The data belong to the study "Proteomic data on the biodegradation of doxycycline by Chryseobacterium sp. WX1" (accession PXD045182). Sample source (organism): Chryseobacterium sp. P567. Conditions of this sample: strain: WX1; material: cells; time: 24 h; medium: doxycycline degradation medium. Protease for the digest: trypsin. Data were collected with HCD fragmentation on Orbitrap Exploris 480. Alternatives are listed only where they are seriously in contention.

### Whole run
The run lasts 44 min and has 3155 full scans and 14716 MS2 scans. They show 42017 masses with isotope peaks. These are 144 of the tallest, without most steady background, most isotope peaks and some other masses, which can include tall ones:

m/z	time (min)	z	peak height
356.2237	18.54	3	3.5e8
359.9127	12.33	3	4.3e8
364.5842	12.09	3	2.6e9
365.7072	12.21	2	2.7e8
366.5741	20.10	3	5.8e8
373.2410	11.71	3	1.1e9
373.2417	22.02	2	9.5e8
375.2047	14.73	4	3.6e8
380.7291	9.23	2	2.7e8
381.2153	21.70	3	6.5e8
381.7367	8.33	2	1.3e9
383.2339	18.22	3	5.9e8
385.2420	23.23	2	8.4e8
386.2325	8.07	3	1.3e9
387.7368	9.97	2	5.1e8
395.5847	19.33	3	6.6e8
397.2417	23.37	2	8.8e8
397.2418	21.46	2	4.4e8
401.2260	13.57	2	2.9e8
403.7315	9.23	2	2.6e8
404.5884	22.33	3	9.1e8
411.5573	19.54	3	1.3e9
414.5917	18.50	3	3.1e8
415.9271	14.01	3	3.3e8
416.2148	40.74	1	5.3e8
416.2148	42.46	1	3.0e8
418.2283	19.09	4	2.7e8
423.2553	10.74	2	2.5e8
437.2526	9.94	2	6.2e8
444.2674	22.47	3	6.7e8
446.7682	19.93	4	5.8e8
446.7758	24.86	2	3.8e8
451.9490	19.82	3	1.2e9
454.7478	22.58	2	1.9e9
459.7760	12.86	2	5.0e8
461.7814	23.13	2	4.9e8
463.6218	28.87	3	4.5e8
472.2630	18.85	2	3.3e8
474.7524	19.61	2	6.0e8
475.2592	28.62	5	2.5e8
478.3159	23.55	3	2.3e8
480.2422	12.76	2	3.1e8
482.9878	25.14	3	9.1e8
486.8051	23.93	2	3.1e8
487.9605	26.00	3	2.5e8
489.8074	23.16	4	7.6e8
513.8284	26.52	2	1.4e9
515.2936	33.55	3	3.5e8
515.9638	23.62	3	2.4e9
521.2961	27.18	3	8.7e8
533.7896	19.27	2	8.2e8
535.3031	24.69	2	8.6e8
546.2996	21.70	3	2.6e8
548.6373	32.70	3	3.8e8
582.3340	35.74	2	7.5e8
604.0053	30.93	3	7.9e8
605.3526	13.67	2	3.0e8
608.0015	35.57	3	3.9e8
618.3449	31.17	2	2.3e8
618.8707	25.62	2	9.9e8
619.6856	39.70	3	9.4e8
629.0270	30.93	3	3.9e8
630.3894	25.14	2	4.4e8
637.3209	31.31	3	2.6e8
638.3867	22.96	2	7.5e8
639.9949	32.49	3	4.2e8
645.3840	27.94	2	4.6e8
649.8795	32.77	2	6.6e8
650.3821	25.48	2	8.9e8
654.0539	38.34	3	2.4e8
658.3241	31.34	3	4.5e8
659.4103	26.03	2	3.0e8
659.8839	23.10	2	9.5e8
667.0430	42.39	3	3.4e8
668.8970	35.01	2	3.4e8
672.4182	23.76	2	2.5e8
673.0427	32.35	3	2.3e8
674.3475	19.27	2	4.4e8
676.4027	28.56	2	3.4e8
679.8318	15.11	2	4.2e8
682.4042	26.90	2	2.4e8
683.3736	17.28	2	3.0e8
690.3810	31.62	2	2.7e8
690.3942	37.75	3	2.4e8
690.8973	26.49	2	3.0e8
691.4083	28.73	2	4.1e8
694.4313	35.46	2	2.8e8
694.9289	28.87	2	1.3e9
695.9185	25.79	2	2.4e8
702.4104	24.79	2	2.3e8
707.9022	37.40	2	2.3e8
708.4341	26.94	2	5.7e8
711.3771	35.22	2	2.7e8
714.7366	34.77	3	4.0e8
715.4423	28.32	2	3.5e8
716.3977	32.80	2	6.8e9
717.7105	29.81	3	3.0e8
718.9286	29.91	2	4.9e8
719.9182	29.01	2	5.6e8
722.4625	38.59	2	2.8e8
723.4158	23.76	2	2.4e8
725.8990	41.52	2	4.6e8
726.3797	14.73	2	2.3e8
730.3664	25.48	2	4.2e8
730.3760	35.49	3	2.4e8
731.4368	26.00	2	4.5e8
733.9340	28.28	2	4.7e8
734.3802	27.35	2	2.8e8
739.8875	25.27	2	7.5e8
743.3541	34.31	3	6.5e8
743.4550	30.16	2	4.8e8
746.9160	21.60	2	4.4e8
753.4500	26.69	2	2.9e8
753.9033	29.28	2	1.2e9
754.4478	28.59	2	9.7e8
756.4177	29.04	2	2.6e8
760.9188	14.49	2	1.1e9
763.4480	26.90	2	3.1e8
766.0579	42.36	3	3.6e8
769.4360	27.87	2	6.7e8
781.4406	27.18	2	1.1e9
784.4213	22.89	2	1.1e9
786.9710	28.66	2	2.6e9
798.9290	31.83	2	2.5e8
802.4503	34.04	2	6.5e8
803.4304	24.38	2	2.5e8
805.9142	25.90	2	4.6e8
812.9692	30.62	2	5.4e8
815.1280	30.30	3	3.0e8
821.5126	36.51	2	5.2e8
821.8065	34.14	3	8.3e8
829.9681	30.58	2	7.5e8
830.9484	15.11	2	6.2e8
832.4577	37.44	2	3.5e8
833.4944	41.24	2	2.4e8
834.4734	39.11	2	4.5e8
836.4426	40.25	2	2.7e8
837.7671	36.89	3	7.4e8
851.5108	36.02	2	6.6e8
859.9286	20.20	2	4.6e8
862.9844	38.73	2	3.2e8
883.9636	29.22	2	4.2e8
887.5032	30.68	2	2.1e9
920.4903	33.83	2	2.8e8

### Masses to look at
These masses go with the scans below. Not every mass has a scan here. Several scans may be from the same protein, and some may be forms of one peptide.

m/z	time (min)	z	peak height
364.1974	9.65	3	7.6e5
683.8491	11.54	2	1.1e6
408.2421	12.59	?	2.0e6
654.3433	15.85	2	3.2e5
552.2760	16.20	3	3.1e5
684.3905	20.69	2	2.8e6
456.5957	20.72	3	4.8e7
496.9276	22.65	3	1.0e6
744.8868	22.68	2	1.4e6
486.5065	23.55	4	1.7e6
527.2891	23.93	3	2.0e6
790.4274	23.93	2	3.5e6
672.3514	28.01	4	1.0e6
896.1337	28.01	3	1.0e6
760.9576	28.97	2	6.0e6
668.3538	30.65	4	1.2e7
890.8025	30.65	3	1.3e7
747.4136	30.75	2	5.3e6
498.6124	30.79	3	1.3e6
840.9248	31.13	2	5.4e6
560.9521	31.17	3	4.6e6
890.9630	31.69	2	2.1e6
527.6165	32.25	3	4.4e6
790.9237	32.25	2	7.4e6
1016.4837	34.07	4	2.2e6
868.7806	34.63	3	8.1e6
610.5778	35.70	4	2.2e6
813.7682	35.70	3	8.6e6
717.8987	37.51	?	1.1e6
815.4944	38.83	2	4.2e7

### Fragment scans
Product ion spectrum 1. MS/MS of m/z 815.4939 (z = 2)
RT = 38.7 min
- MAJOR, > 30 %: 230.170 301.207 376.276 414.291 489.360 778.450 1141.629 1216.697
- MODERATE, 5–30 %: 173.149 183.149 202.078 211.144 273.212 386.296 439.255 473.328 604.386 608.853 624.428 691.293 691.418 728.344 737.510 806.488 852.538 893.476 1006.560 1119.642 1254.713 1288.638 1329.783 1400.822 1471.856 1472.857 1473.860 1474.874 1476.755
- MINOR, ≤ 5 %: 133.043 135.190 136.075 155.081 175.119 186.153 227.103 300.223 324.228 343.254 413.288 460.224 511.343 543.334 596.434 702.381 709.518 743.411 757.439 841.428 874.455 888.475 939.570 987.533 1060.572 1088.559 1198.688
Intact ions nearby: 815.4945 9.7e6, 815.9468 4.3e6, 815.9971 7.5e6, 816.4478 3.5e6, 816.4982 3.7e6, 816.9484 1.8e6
Plausible peptides:
#1 [TMT6plex]-ALPLLDSSDIK[TMT6plex] [99%]
Protein: Probable malate:quinone oxidoreductase (mqo, A0A411DPT8, Chryseobacterium indologenes)
Fragment annotation:
376.276	y1
489.360	y2
604.386	y3
691.418	y4
778.450	y5
893.476	y6
1006.560	y7
1119.642	y8
1216.697	y9
608.853	y9^2
1329.783	y10
301.207	b1
414.291	b2
511.343	b3
624.428	b4
737.510	b5
852.538	b6
939.570	b7
1141.629	b9
1254.713	b10
1198.688	y9-H2O
273.212	a1
386.296	a2
596.434	a4
709.518	a5
806.488	precursor-H2O^2
183.149	internal LP-CO
211.144	internal LP
324.228	internal LPL
439.255	internal PLLD
230.170	whole tag

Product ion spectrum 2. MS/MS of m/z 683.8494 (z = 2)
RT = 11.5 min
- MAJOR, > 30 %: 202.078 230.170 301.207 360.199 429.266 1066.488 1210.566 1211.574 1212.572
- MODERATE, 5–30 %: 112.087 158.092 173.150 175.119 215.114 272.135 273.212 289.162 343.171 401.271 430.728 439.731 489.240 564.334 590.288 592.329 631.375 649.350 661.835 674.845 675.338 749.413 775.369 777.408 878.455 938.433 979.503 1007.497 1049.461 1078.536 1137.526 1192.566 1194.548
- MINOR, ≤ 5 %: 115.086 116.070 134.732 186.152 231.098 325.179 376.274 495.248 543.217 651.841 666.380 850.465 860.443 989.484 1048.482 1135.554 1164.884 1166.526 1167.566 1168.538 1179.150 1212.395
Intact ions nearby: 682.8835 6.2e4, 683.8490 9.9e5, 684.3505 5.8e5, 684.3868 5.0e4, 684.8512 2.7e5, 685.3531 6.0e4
Plausible peptides:
#1 [TMT6plex]-AQYGQTEAGGR [99%]
Protein: Long-chain fatty acid--CoA ligase (EU348_10520, A0A411DMK1, Chryseobacterium indologenes)
Fragment annotation:
175.119	y1
289.162	y3
360.199	y4
489.240	y5
590.288	y6
775.369	y8
938.433	y9
1066.488	y10
301.207	b1
429.266	b2
592.329	b3
649.350	b4
777.408	b5
878.455	b6
1007.497	b7
1078.536	b8
1135.554	b9
158.092	y1-NH3
215.114	y2-NH3
272.135	y3-NH3
343.171	y4-NH3
1048.482	y10-H2O
1049.461	y10-NH3
860.443	b6-H2O
989.484	b7-H2O
273.212	a1
401.271	a2
564.334	a3
749.413	a5
850.465	a6
979.503	a7
674.845	precursor-H2O^2
675.338	precursor-NH3^2
231.098	internal TE
112.087	imm. R-NH3
230.170	whole tag

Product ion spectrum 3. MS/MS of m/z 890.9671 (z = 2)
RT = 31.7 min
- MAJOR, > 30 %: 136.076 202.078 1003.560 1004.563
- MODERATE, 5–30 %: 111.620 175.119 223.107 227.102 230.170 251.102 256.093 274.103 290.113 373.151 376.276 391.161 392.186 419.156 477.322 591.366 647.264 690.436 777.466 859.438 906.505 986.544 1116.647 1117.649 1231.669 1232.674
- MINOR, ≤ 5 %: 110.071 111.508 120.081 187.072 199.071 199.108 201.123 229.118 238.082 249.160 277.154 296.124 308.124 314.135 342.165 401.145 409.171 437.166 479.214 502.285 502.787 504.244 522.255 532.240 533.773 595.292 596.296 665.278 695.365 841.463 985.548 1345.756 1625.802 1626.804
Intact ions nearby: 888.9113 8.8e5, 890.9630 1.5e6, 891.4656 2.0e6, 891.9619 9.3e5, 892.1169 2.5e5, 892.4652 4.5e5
Plausible peptides:
#1 EGSYLDLPESVNTK[TMT6plex] [90%]
Protein: Probable malate:quinone oxidoreductase (mqo, A0A411DPT8, Chryseobacterium indologenes)
Fragment annotation:
376.276	y1
477.322	y2
591.366	y3
690.436	y4
777.466	y5
906.505	y6
1003.560	y7
502.285	y7^2
1116.647	y8
1231.669	y9
187.072	b2
274.103	b3
437.166	b4
665.278	b6
985.548	y7-H2O
986.544	y7-NH3
256.093	b3-H2O
419.156	b4-H2O
532.240	b5-H2O
647.264	b6-H2O
409.171	a4
199.108	internal PE-CO
201.123	internal LD-CO
223.107	internal SY-CO
227.102	internal PE
229.118	internal LD
249.160	internal YL-CO
251.102	internal SY
277.154	internal YL
290.113	internal GSY-H2O
296.124	internal PES-H2O
308.124	internal GSY
314.135	internal PES
479.214	internal SYLD
136.076	imm. Y
230.170	whole tag
502.787	y7^2+i
1004.563	y7+i

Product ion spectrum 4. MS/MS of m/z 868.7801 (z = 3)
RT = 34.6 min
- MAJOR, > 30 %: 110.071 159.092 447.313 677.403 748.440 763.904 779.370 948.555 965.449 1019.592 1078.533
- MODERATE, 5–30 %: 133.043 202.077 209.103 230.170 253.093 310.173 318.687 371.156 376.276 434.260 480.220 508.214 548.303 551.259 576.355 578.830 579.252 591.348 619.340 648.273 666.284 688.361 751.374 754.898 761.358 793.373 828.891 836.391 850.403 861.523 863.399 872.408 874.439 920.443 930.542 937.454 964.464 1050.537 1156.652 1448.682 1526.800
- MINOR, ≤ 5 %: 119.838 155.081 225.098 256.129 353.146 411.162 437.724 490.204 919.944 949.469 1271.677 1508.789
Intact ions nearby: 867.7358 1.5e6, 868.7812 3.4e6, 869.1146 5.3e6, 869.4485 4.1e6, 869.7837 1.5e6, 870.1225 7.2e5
Plausible peptides:
#1 [TMT6plex]-GFNAC[Carbamidomethyl]WIPGTDHASIATEAK[TMT6plex] [99%]
Protein: Valine--tRNA ligase (valS, A0A411DJU5, Chryseobacterium indologenes)
Fragment annotation:
376.276	y1
447.313	y2
576.355	y3
677.403	y4
748.440	y5
861.523	y6
948.555	y7
1019.592	y8
1156.652	y9
578.830	y9^2
1271.677	y10
1526.800	y13
763.904	y13^2
434.260	b2
548.303	b3
619.340	b4
779.370	b5
965.449	b6
1078.533	b7
1448.682	b11
793.373	b12^2
828.891	b13^2
872.408	b14^2
964.464	b16^2
930.542	y7-H2O
1508.789	y13-H2O
754.898	y13-H2O^2
761.358	b5-H2O
863.399	b14-H2O^2
919.944	b15-H2O^2
920.443	b15-NH3^2
591.348	a4
751.374	a5
937.454	a6
1050.537	a7
155.081	internal PG
209.103	internal HA
225.098	internal DH-CO
253.093	internal DH
256.129	internal PGT
371.156	internal PGTD
411.162	internal GTDH
508.214	internal PGTDH
579.252	internal PGTDHA
110.071	imm. H
133.043	imm. C(cam)
159.092	imm. W
230.170	whole tag

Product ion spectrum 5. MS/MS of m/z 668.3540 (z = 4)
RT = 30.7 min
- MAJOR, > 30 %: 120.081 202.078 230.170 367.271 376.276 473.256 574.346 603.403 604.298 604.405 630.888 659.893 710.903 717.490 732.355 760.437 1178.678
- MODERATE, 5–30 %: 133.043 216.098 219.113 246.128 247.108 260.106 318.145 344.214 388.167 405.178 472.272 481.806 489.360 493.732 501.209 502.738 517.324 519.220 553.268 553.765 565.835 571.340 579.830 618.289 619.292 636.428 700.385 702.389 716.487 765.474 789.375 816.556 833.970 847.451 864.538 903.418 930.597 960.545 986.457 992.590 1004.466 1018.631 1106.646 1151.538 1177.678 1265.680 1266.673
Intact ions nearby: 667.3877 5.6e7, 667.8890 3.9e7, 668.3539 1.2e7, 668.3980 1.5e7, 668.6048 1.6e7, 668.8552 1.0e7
Plausible peptides:
#1 [TMT6plex]-NEMQGNTFVC[Carbamidomethyl]LNANDK[TMT6plex]K[TMT6plex] [99%]
Protein: Long-chain fatty acid--CoA ligase (EU348_10520, A0A411DMK1, Chryseobacterium indologenes)
Fragment annotation:
376.276	y1
367.271	y2^2
481.806	y4^2
517.324	y5^2
574.346	y6^2
630.888	y7^2
710.903	y8^2
760.437	y9^2
833.970	y10^2
344.214	b1
473.256	b2
604.298	b3
732.355	b4
789.375	b5
903.418	b6
1004.466	b7
1151.538	b8
565.835	y6-NH3^2
702.389	y8-NH3^2
986.457	b7-H2O
216.098	internal NT
260.106	internal MQ
388.167	internal C[Carbamidomethyl]LN
120.081	imm. F
133.043	imm. C(cam)
230.170	whole tag

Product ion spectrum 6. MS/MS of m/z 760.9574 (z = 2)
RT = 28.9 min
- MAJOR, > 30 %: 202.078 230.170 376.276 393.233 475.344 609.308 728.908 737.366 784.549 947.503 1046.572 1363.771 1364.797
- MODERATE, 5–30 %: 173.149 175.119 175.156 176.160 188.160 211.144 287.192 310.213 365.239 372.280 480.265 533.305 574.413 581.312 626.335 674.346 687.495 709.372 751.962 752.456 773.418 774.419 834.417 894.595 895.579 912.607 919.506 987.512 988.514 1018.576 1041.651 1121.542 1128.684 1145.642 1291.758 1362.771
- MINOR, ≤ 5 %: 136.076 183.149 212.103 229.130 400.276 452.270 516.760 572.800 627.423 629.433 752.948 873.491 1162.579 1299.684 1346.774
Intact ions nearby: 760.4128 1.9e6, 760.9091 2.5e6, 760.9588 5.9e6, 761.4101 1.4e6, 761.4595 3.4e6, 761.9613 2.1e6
Plausible peptides:
#1 [TMT6plex]-YSEQPLVVK[TMT6plex] [99%]
Protein: Bifunctional aspartate kinase/homoserine dehydrogenase I (thrA, A0A411DK89, Chryseobacterium indologenes)
Fragment annotation:
376.276	y1
475.344	y2
574.413	y3
687.495	y4
784.549	y5
912.607	y6
1041.651	y7
1128.684	y8
393.233	b1
480.265	b2
609.308	b3
737.366	b4
834.417	b5
947.503	b6
1046.572	b7
1145.642	b8
895.579	y6-NH3
365.239	a1
452.270	a2
581.312	a3
709.372	a4
919.506	a6
1018.576	a7
183.149	internal PL-CO
211.144	internal PL
310.213	internal PLV
136.076	imm. Y
230.170	whole tag

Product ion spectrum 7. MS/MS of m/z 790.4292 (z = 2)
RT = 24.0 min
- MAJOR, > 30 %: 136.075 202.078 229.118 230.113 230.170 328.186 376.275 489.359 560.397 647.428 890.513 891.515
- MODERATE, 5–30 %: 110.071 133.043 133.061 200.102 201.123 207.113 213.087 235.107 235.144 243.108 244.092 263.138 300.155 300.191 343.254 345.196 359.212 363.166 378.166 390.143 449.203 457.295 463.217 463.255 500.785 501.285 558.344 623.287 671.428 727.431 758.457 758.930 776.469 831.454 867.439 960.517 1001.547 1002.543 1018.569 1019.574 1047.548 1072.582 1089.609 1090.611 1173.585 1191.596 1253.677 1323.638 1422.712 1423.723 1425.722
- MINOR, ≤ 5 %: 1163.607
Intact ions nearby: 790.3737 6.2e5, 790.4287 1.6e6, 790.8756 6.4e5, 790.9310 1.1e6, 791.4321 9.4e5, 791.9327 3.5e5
Plausible peptides:
#1 LDVYAQNESAIK[TMT6plex] [99%]
Protein: GNAT family N-acetyltransferase (EU348_01385, A0A411DHX5, Chryseobacterium indologenes)
Fragment annotation:
376.275	y1
489.359	y2
560.397	y3
647.428	y4
776.469	y5
890.513	y6
1018.569	y7
1089.609	y8
229.118	b2
328.186	b3
758.457	y5-H2O
1001.547	y7-NH3
500.785	y7-H2O^2
1072.582	y8-NH3
201.123	a2
300.191	a3
200.102	internal AQ
207.113	internal YA-CO
235.107	internal YA
235.144	internal VY-CO
243.108	internal QN
244.092	internal NE
263.138	internal VY
363.166	internal YAQ
378.166	internal DVY
449.203	internal DVYA
136.075	imm. Y
230.170	whole tag
501.285	y7-H2O^2+i
891.515	y6+i
1002.543	y7-NH3+i
1019.574	y7+i
1090.611	y8+i

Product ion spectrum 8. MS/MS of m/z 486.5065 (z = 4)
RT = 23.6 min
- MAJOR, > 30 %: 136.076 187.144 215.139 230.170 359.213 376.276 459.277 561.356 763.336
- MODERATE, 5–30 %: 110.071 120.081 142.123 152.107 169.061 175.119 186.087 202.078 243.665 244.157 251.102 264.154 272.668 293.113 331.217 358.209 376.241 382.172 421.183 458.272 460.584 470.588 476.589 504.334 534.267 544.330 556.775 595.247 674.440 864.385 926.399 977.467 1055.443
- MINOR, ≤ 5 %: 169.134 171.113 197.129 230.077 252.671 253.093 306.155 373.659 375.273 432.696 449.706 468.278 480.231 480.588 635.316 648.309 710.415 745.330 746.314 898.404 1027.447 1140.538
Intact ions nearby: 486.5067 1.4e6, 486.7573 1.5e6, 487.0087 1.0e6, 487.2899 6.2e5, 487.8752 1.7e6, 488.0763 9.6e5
Plausible peptides:
#1 ITPAHDINDYEIGQK[TMT6plex] [99%]
Protein: Valine--tRNA ligase (valS, A0A411DJU5, Chryseobacterium indologenes)
Fragment annotation:
376.276	y1
504.334	y2
252.671	y2^2
561.356	y3
674.440	y4
215.139	b2
635.316	b6
977.467	b9
1140.538	b10
244.157	y2-NH3^2
544.330	y3-NH3
272.668	y3-NH3^2
197.129	b2-H2O
480.231	b9-H2O^2
187.144	a2
171.113	internal IG
186.087	internal GQ
230.077	internal ND
253.093	internal HD
293.113	internal YE
306.155	internal PAH
421.183	internal PAHD
534.267	internal PAHDI
648.309	internal PAHDIN
110.071	imm. H
136.076	imm. Y
230.170	whole tag

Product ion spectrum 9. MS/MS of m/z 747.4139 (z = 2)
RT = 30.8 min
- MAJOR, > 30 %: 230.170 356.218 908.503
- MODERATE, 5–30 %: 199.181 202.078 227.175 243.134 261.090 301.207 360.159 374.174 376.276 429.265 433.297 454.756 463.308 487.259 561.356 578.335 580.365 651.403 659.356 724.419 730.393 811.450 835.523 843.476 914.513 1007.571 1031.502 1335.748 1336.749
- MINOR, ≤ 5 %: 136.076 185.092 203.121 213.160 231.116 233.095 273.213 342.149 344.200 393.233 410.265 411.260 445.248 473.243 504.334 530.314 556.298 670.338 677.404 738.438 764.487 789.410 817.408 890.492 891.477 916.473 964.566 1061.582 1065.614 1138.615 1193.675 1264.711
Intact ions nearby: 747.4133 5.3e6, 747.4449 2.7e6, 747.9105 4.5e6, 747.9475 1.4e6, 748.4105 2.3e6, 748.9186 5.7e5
Plausible peptides:
#1 LLEMVPSYGQK[TMT6plex] [99%]
Protein: Probable malate:quinone oxidoreductase (mqo, A0A411DPT8, Chryseobacterium indologenes)
Fragment annotation:
376.276	y1
504.334	y2
561.356	y3
724.419	y4
811.450	y5
908.503	y6
454.756	y6^2
1007.571	y7
1138.615	y8
227.175	b2
356.218	b3
487.259	b4
890.492	y6-H2O
891.477	y6-NH3
199.181	a2
185.092	internal PS
203.121	internal MV-CO
231.116	internal MV
233.095	internal EM-CO
243.134	internal LE
261.090	internal EM
342.149	internal EMV-H2O
360.159	internal EMV
374.174	internal LEM
473.243	internal LEMV
136.076	imm. Y
230.170	whole tag

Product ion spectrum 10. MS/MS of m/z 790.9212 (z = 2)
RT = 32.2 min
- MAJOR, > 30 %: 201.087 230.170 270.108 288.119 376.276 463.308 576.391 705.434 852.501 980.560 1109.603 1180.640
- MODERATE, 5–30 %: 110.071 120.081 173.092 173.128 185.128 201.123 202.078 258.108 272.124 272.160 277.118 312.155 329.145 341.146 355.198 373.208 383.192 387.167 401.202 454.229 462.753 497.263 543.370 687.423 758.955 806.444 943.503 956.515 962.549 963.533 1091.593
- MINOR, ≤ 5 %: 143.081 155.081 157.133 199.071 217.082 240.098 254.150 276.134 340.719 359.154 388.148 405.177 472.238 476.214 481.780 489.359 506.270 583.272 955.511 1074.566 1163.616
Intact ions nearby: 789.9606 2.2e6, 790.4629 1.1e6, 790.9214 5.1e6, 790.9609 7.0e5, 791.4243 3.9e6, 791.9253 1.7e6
Plausible peptides:
#1 AESIAEQFEISK[TMT6plex] [99%]
Protein: Probable malate:quinone oxidoreductase (mqo, A0A411DPT8, Chryseobacterium indologenes)
Fragment annotation:
376.276	y1
463.308	y2
576.391	y3
705.434	y4
852.501	y5
980.560	y6
1109.603	y7
1180.640	y8
201.087	b2
288.119	b3
401.202	b4
472.238	b5
687.423	y4-H2O
962.549	y6-H2O
963.533	y6-NH3
481.780	y6-H2O^2
1091.593	y7-H2O
1163.616	y8-NH3
270.108	b3-H2O
383.192	b4-H2O
454.229	b5-H2O
583.272	b6-H2O
173.092	a2
373.208	a4
157.133	internal IA-CO
173.128	internal SI-CO
185.128	internal IA
199.071	internal ES-H2O
201.123	internal SI
217.082	internal ES
240.098	internal EQ-H2O
254.150	internal SIA-H2O
258.108	internal EQ
272.160	internal SIA
276.134	internal QF
277.118	internal FE
329.145	internal AEQ
387.167	internal EQF-H2O
405.177	internal EQF
476.214	internal AEQF
120.081	imm. F
230.170	whole tag

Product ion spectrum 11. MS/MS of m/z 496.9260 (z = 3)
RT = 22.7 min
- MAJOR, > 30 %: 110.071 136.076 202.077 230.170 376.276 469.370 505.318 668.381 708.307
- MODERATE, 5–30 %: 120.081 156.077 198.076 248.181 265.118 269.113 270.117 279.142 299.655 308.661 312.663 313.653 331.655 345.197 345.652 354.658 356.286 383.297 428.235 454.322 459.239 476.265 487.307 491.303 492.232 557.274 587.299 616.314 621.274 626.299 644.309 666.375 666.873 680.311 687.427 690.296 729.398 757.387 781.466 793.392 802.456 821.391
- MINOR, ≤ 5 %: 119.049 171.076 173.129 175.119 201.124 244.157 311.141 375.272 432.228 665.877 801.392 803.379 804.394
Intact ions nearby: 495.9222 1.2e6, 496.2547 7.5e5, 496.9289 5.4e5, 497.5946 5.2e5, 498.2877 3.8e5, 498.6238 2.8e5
Plausible peptides:
#1 [TMT6plex]-DM[Oxidation]ESLYEK[TMT6plex] [99%]
Protein: Ribosomal RNA small subunit methyltransferase G (rsmG, A0A411DT92, Chryseobacterium indologenes)
Fragment annotation:
376.276	y1
505.318	y2
668.381	y3
781.466	y4
345.197	b1
492.232	b2
621.274	b3
708.307	b4
821.391	b5
487.307	y2-H2O
244.157	y2-H2O^2
428.235	b2-CH4SO
557.274	b3-CH4SO
644.309	b4-CH4SO
690.296	b4-H2O
757.387	b5-CH4SO
803.379	b5-H2O
680.311	a4
793.392	a5
173.129	internal SL-CO
201.124	internal SL
136.076	imm. Y
230.170	whole tag

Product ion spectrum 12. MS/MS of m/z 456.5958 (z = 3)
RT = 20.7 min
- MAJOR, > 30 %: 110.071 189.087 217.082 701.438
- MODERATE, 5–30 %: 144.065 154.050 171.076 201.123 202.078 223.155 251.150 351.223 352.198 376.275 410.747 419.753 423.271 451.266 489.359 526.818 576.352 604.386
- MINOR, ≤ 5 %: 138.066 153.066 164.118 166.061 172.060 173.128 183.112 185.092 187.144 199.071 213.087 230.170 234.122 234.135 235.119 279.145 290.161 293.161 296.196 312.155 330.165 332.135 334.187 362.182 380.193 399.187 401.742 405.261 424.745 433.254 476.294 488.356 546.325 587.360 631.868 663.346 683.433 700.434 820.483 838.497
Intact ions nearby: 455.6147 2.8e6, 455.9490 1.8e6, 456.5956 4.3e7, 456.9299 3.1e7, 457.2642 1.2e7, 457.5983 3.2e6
Plausible peptides:
#1 SEVTIHPDIK[TMT6plex] [99%]
Protein: Long-chain fatty acid--CoA ligase (EU348_10520, A0A411DMK1, Chryseobacterium indologenes)
Fragment annotation:
376.275	y1
489.359	y2
604.386	y3
701.438	y4
351.223	y4^2
838.497	y5
419.753	y5^2
476.294	y6^2
526.818	y7^2
576.352	y8^2
217.082	b2
587.360	y3-NH3
683.433	y4-H2O
820.483	y5-H2O
410.747	y5-H2O^2
631.868	y9-H2O^2
199.071	b2-H2O
399.187	b4-H2O
189.087	a2
173.128	internal VT-CO
183.112	internal VT-H2O
185.092	internal PD-CO
201.123	internal VT
213.087	internal PD
223.155	internal IH-CO
235.119	internal HP
251.150	internal IH
312.155	internal EVT-H2O
330.165	internal EVT
334.187	internal TIH-H2O
352.198	internal TIH
451.266	internal VTIH
110.071	imm. H
230.170	whole tag

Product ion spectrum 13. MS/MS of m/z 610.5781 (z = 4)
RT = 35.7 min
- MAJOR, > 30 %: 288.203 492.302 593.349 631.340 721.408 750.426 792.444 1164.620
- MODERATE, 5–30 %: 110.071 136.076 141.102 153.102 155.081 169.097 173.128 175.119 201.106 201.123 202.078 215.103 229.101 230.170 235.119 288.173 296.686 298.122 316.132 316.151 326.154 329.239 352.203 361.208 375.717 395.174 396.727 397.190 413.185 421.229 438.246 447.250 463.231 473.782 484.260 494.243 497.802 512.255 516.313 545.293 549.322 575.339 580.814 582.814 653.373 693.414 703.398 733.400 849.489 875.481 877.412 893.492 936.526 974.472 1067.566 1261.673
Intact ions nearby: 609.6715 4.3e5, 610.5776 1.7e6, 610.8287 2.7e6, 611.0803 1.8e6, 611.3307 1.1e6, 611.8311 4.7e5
Plausible peptides:
#1 [TMT6plex]-VYTQATVDAPPMSVPHLDLR [99%]
Protein: Probable malate:quinone oxidoreductase (mqo, A0A411DPT8, Chryseobacterium indologenes)
Fragment annotation:
175.119	y1
288.203	y2
516.313	y4
653.373	y5
750.426	y6
375.717	y6^2
849.489	y7
936.526	y8
1067.566	y9
1164.620	y10
582.814	y10^2
1261.673	y11
631.340	y11^2
421.229	y11^3
329.239	b1
492.302	b2
593.349	b3
721.408	b4
792.444	b5
893.492	b6
733.400	y6-NH3
575.339	b3-H2O
703.398	b4-H2O
875.481	b6-H2O
693.414	a4
141.102	internal AP-CO
169.097	internal AP
173.128	internal TV-CO
201.106	internal PM-CO
201.123	internal TV
215.103	internal VD
229.101	internal PM
235.119	internal PH
298.122	internal PMS-H2O
316.132	internal PMS
316.151	internal TVD
326.154	internal PPM
397.190	internal APPM
413.185	internal PPMS
463.231	internal PHLD
512.255	internal PPMSV
110.071	imm. H
136.076	imm. Y
230.170	whole tag

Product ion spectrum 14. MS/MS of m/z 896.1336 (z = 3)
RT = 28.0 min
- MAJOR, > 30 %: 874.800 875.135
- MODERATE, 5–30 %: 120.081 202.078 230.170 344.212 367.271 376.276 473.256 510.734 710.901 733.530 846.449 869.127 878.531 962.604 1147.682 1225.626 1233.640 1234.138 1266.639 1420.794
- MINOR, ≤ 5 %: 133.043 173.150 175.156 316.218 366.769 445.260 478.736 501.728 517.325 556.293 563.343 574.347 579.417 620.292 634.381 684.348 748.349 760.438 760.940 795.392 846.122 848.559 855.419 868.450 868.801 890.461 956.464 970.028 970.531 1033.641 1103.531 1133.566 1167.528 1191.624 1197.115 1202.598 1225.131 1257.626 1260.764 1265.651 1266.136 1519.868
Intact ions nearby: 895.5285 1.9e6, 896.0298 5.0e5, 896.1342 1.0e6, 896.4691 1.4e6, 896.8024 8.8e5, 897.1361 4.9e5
Against scan 5, this peptide measures about 15.99 Da heavier. The peaks in common include scan 5's b1, b2, y1, y2^2, y5^2, y6^2, y8^2 and y9^2. Shifted by that mass: scan 5's b3 to 620.292, b4 to 748.349, b8 to 1167.528.
Plausible peptides:
#1 [TMT6plex]-NEM[Oxidation]QGNTFVC[Carbamidomethyl]LNANDK[TMT6plex]K[TMT6plex] [99%]
Protein: Long-chain fatty acid--CoA ligase (EU348_10520, A0A411DMK1, Chryseobacterium indologenes)
Fragment annotation:
376.276	y1
733.530	y2
367.271	y2^2
848.559	y3
962.604	y4
1033.641	y5
517.325	y5^2
1147.682	y6
574.347	y6^2
1260.764	y7
1420.794	y8
710.901	y8^2
1519.868	y9
760.438	y9^2
970.028	y13^2
344.212	b1
473.256	b2
620.292	b3
748.349	b4
1167.528	b8
556.293	b3-CH4SO
684.348	b4-CH4SO
855.419	b6-CH4SO
956.464	b7-CH4SO
1103.531	b8-CH4SO
1202.598	b9-CH4SO
316.218	a1
445.260	a2
874.800	precursor-CH4SO^3
890.461	precursor-NH3^3
120.081	imm. F
133.043	imm. C(cam)
230.170	whole tag
760.940	y9^2+i
875.135	precursor-CH4SO^3+i
970.531	y13^2+i

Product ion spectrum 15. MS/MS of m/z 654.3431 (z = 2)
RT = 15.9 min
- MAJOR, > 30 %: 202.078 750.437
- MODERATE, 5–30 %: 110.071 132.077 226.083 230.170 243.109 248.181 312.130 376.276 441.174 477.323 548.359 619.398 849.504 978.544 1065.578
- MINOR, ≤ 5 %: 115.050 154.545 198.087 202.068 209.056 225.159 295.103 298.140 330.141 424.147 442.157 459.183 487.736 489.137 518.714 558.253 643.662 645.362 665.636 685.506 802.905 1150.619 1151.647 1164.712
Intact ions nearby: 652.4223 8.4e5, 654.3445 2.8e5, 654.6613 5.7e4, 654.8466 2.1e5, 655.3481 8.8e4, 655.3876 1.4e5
Plausible peptides:
#1 NQSEVMAATK[TMT6plex] [99%]
Protein: Probable malate:quinone oxidoreductase (mqo, A0A411DPT8, Chryseobacterium indologenes)
Fragment annotation:
376.276	y1
477.323	y2
548.359	y3
619.398	y4
750.437	y5
849.504	y6
978.544	y7
1065.578	y8
243.109	b2
330.141	b3
459.183	b4
558.253	b5
226.083	b2-NH3
312.130	b3-H2O
441.174	b4-H2O
442.157	b4-NH3
230.170	whole tag

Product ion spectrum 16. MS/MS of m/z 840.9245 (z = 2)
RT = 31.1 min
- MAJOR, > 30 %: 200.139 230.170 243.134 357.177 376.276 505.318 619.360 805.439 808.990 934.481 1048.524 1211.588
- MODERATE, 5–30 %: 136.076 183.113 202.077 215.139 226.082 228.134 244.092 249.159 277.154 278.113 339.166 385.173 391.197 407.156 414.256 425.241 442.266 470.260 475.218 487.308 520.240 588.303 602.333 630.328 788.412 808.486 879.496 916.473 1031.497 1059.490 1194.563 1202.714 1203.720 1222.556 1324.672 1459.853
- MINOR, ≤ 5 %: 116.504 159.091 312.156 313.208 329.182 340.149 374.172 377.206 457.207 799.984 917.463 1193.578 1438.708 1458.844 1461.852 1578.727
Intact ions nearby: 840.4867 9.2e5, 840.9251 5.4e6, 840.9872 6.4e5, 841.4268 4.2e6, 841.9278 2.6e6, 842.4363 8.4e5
Plausible peptides:
#1 LENLYNEWNEK[TMT6plex] [99%]
Protein: Ribosomal RNA small subunit methyltransferase G (rsmG, A0A411DT92, Chryseobacterium indologenes)
Fragment annotation:
376.276	y1
505.318	y2
619.360	y3
805.439	y4
934.481	y5
1048.524	y6
1211.588	y7
1324.672	y8
1438.708	y9
243.134	b2
357.177	b3
470.260	b4
487.308	y2-H2O
602.333	y3-NH3
788.412	y4-NH3
916.473	y5-H2O
917.463	y5-NH3
1031.497	y6-NH3
1193.578	y7-H2O
1194.563	y7-NH3
339.166	b3-H2O
340.149	b3-NH3
215.139	a2
329.182	a3
442.266	a4
200.139	internal NL-CO
226.082	internal EN-H2O
228.134	internal NL
244.092	internal EN
249.159	internal LY-CO
277.154	internal LY
278.113	internal YN
391.197	internal NLY
407.156	internal YNE
520.240	internal ENLY
136.076	imm. Y
159.091	imm. W
230.170	whole tag

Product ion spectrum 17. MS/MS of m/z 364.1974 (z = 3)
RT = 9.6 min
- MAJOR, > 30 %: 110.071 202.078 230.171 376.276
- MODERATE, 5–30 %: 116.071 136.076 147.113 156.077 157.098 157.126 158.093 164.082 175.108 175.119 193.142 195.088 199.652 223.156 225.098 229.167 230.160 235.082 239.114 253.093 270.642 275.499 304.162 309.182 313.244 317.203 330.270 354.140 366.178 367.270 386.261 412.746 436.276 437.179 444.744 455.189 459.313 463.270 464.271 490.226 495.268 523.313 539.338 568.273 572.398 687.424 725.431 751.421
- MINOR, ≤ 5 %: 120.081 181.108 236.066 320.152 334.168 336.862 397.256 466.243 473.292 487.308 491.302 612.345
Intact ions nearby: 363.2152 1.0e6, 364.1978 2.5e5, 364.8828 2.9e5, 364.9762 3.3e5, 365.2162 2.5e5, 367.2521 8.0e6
Plausible peptides:
#1 TTHDIM[Oxidation]K[TMT6plex] [99%]
Protein: ABC transporter ATP-binding protein (EG352_10480, A0A1Z3W3U4, Chryseobacterium indologenes)
Fragment annotation:
376.276	y1
523.313	y2
751.421	y4
444.744	y5^2
495.268	y6^2
455.189	b4
568.273	b5
459.313	y2-CH4SO
572.398	y3-CH4SO
687.424	y4-CH4SO
412.746	y5-CH4SO^2
463.270	y6-CH4SO^2
437.179	b4-H2O
175.108	a2
354.140	internal THD
366.178	internal HDI
110.071	imm. H
230.171	whole tag

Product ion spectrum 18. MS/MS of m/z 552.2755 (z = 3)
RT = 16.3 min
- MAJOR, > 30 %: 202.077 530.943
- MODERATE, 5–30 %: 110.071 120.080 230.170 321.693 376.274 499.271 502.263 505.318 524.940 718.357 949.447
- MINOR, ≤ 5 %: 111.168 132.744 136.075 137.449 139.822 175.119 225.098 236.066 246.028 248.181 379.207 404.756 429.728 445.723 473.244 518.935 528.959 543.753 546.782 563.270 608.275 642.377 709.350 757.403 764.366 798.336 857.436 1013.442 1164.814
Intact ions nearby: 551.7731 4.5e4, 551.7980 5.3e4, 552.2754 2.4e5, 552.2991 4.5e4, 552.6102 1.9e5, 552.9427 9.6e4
Plausible peptides:
#1 [TMT6plex]-GM[Oxidation]EFSTDHEK[TMT6plex] [99%]
Protein: Probable malate:quinone oxidoreductase (mqo, A0A411DPT8, Chryseobacterium indologenes)
Fragment annotation:
376.274	y1
505.318	y2
642.377	y3
321.693	y3^2
757.403	y4
379.207	y4^2
429.728	y5^2
473.244	y6^2
546.782	y7^2
563.270	b3
1013.442	b7
499.271	b3-CH4SO
949.447	b7-CH4SO
530.943	precursor-CH4SO^3
110.071	imm. H
120.080	imm. F
230.170	whole tag

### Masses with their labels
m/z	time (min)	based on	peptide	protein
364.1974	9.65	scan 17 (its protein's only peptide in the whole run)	TTHDIM[Oxidation]K[TMT6plex]	ABC transporter ATP-binding protein (A0A1Z3W3U4) (rests on one peptide)
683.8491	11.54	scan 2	[TMT6plex]-AQYGQTEAGGR	Long-chain fatty acid--CoA ligase (A0A411DMK1)
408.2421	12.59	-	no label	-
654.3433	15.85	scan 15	NQSEVMAATK[TMT6plex]	mqo
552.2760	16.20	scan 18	[TMT6plex]-GM[Oxidation]EFSTDHEK[TMT6plex]	mqo
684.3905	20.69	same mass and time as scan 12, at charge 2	SEVTIHPDIK[TMT6plex]	Long-chain fatty acid--CoA ligase (A0A411DMK1)
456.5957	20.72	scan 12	SEVTIHPDIK[TMT6plex]	Long-chain fatty acid--CoA ligase (A0A411DMK1)
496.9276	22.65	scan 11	[TMT6plex]-DM[Oxidation]ESLYEK[TMT6plex]	rsmG
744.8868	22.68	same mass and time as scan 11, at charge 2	[TMT6plex]-DM[Oxidation]ESLYEK[TMT6plex]	rsmG
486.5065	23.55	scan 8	ITPAHDINDYEIGQK[TMT6plex]	valS
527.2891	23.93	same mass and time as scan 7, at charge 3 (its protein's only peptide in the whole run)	LDVYAQNESAIK[TMT6plex]	GNAT family N-acetyltransferase (A0A411DHX5) (rests on one peptide)
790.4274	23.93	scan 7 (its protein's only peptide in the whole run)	LDVYAQNESAIK[TMT6plex]	GNAT family N-acetyltransferase (A0A411DHX5) (rests on one peptide)
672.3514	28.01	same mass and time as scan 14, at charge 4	[TMT6plex]-NEM[Oxidation]QGNTFVC[Carbamidomethyl]LNANDK[TMT6plex]K[TMT6plex]	Long-chain fatty acid--CoA ligase (A0A411DMK1)
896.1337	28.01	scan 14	[TMT6plex]-NEM[Oxidation]QGNTFVC[Carbamidomethyl]LNANDK[TMT6plex]K[TMT6plex]	Long-chain fatty acid--CoA ligase (A0A411DMK1)
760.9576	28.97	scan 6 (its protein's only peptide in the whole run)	[TMT6plex]-YSEQPLVVK[TMT6plex]	thrA (rests on one peptide)
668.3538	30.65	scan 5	[TMT6plex]-NEMQGNTFVC[Carbamidomethyl]LNANDK[TMT6plex]K[TMT6plex]	Long-chain fatty acid--CoA ligase (A0A411DMK1)
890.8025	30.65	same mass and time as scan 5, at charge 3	[TMT6plex]-NEMQGNTFVC[Carbamidomethyl]LNANDK[TMT6plex]K[TMT6plex]	Long-chain fatty acid--CoA ligase (A0A411DMK1)
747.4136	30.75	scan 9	LLEMVPSYGQK[TMT6plex]	mqo
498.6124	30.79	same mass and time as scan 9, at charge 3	LLEMVPSYGQK[TMT6plex]	mqo
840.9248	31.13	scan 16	LENLYNEWNEK[TMT6plex]	rsmG
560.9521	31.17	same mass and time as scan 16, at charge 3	LENLYNEWNEK[TMT6plex]	rsmG
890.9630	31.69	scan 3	EGSYLDLPESVNTK[TMT6plex]	mqo
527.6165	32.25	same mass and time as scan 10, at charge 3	AESIAEQFEISK[TMT6plex]	mqo
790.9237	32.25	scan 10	AESIAEQFEISK[TMT6plex]	mqo
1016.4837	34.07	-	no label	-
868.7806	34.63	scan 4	[TMT6plex]-GFNAC[Carbamidomethyl]WIPGTDHASIATEAK[TMT6plex]	valS
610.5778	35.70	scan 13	[TMT6plex]-VYTQATVDAPPMSVPHLDLR	mqo
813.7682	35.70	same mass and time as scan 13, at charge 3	[TMT6plex]-VYTQATVDAPPMSVPHLDLR	mqo
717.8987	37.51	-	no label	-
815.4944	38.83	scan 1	[TMT6plex]-ALPLLDSSDIK[TMT6plex]	mqo

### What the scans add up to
- Scans 1, 3, 9, 10, 13, 15 and 18: 7 peptides of Probable malate:quinone oxidoreductase (mqo, A0A411DPT8, Chryseobacterium indologenes). These scans cover residues 87-98, 150-159, 172-181, 254-264, 294-313, 336-349 and 468-478 of its 501 residues.
- Scans 2, 5, 12 and 14: 3 peptides of Long-chain fatty acid--CoA ligase (EU348_10520, A0A411DMK1, Chryseobacterium indologenes). These scans cover residues 121-130, 274-284 and 387-403 of its 462 residues.
- Scans 4 and 8: 2 peptides of Valine--tRNA ligase (valS, A0A411DJU5, Chryseobacterium indologenes). These scans cover residues 71-90 and 272-286 of its 871 residues.
- Scans 11 and 16: 2 peptides of Ribosomal RNA small subunit methyltransferase G (rsmG, A0A411DT92, Chryseobacterium indologenes). These scans cover residues 24-34 and 42-49 of its 211 residues.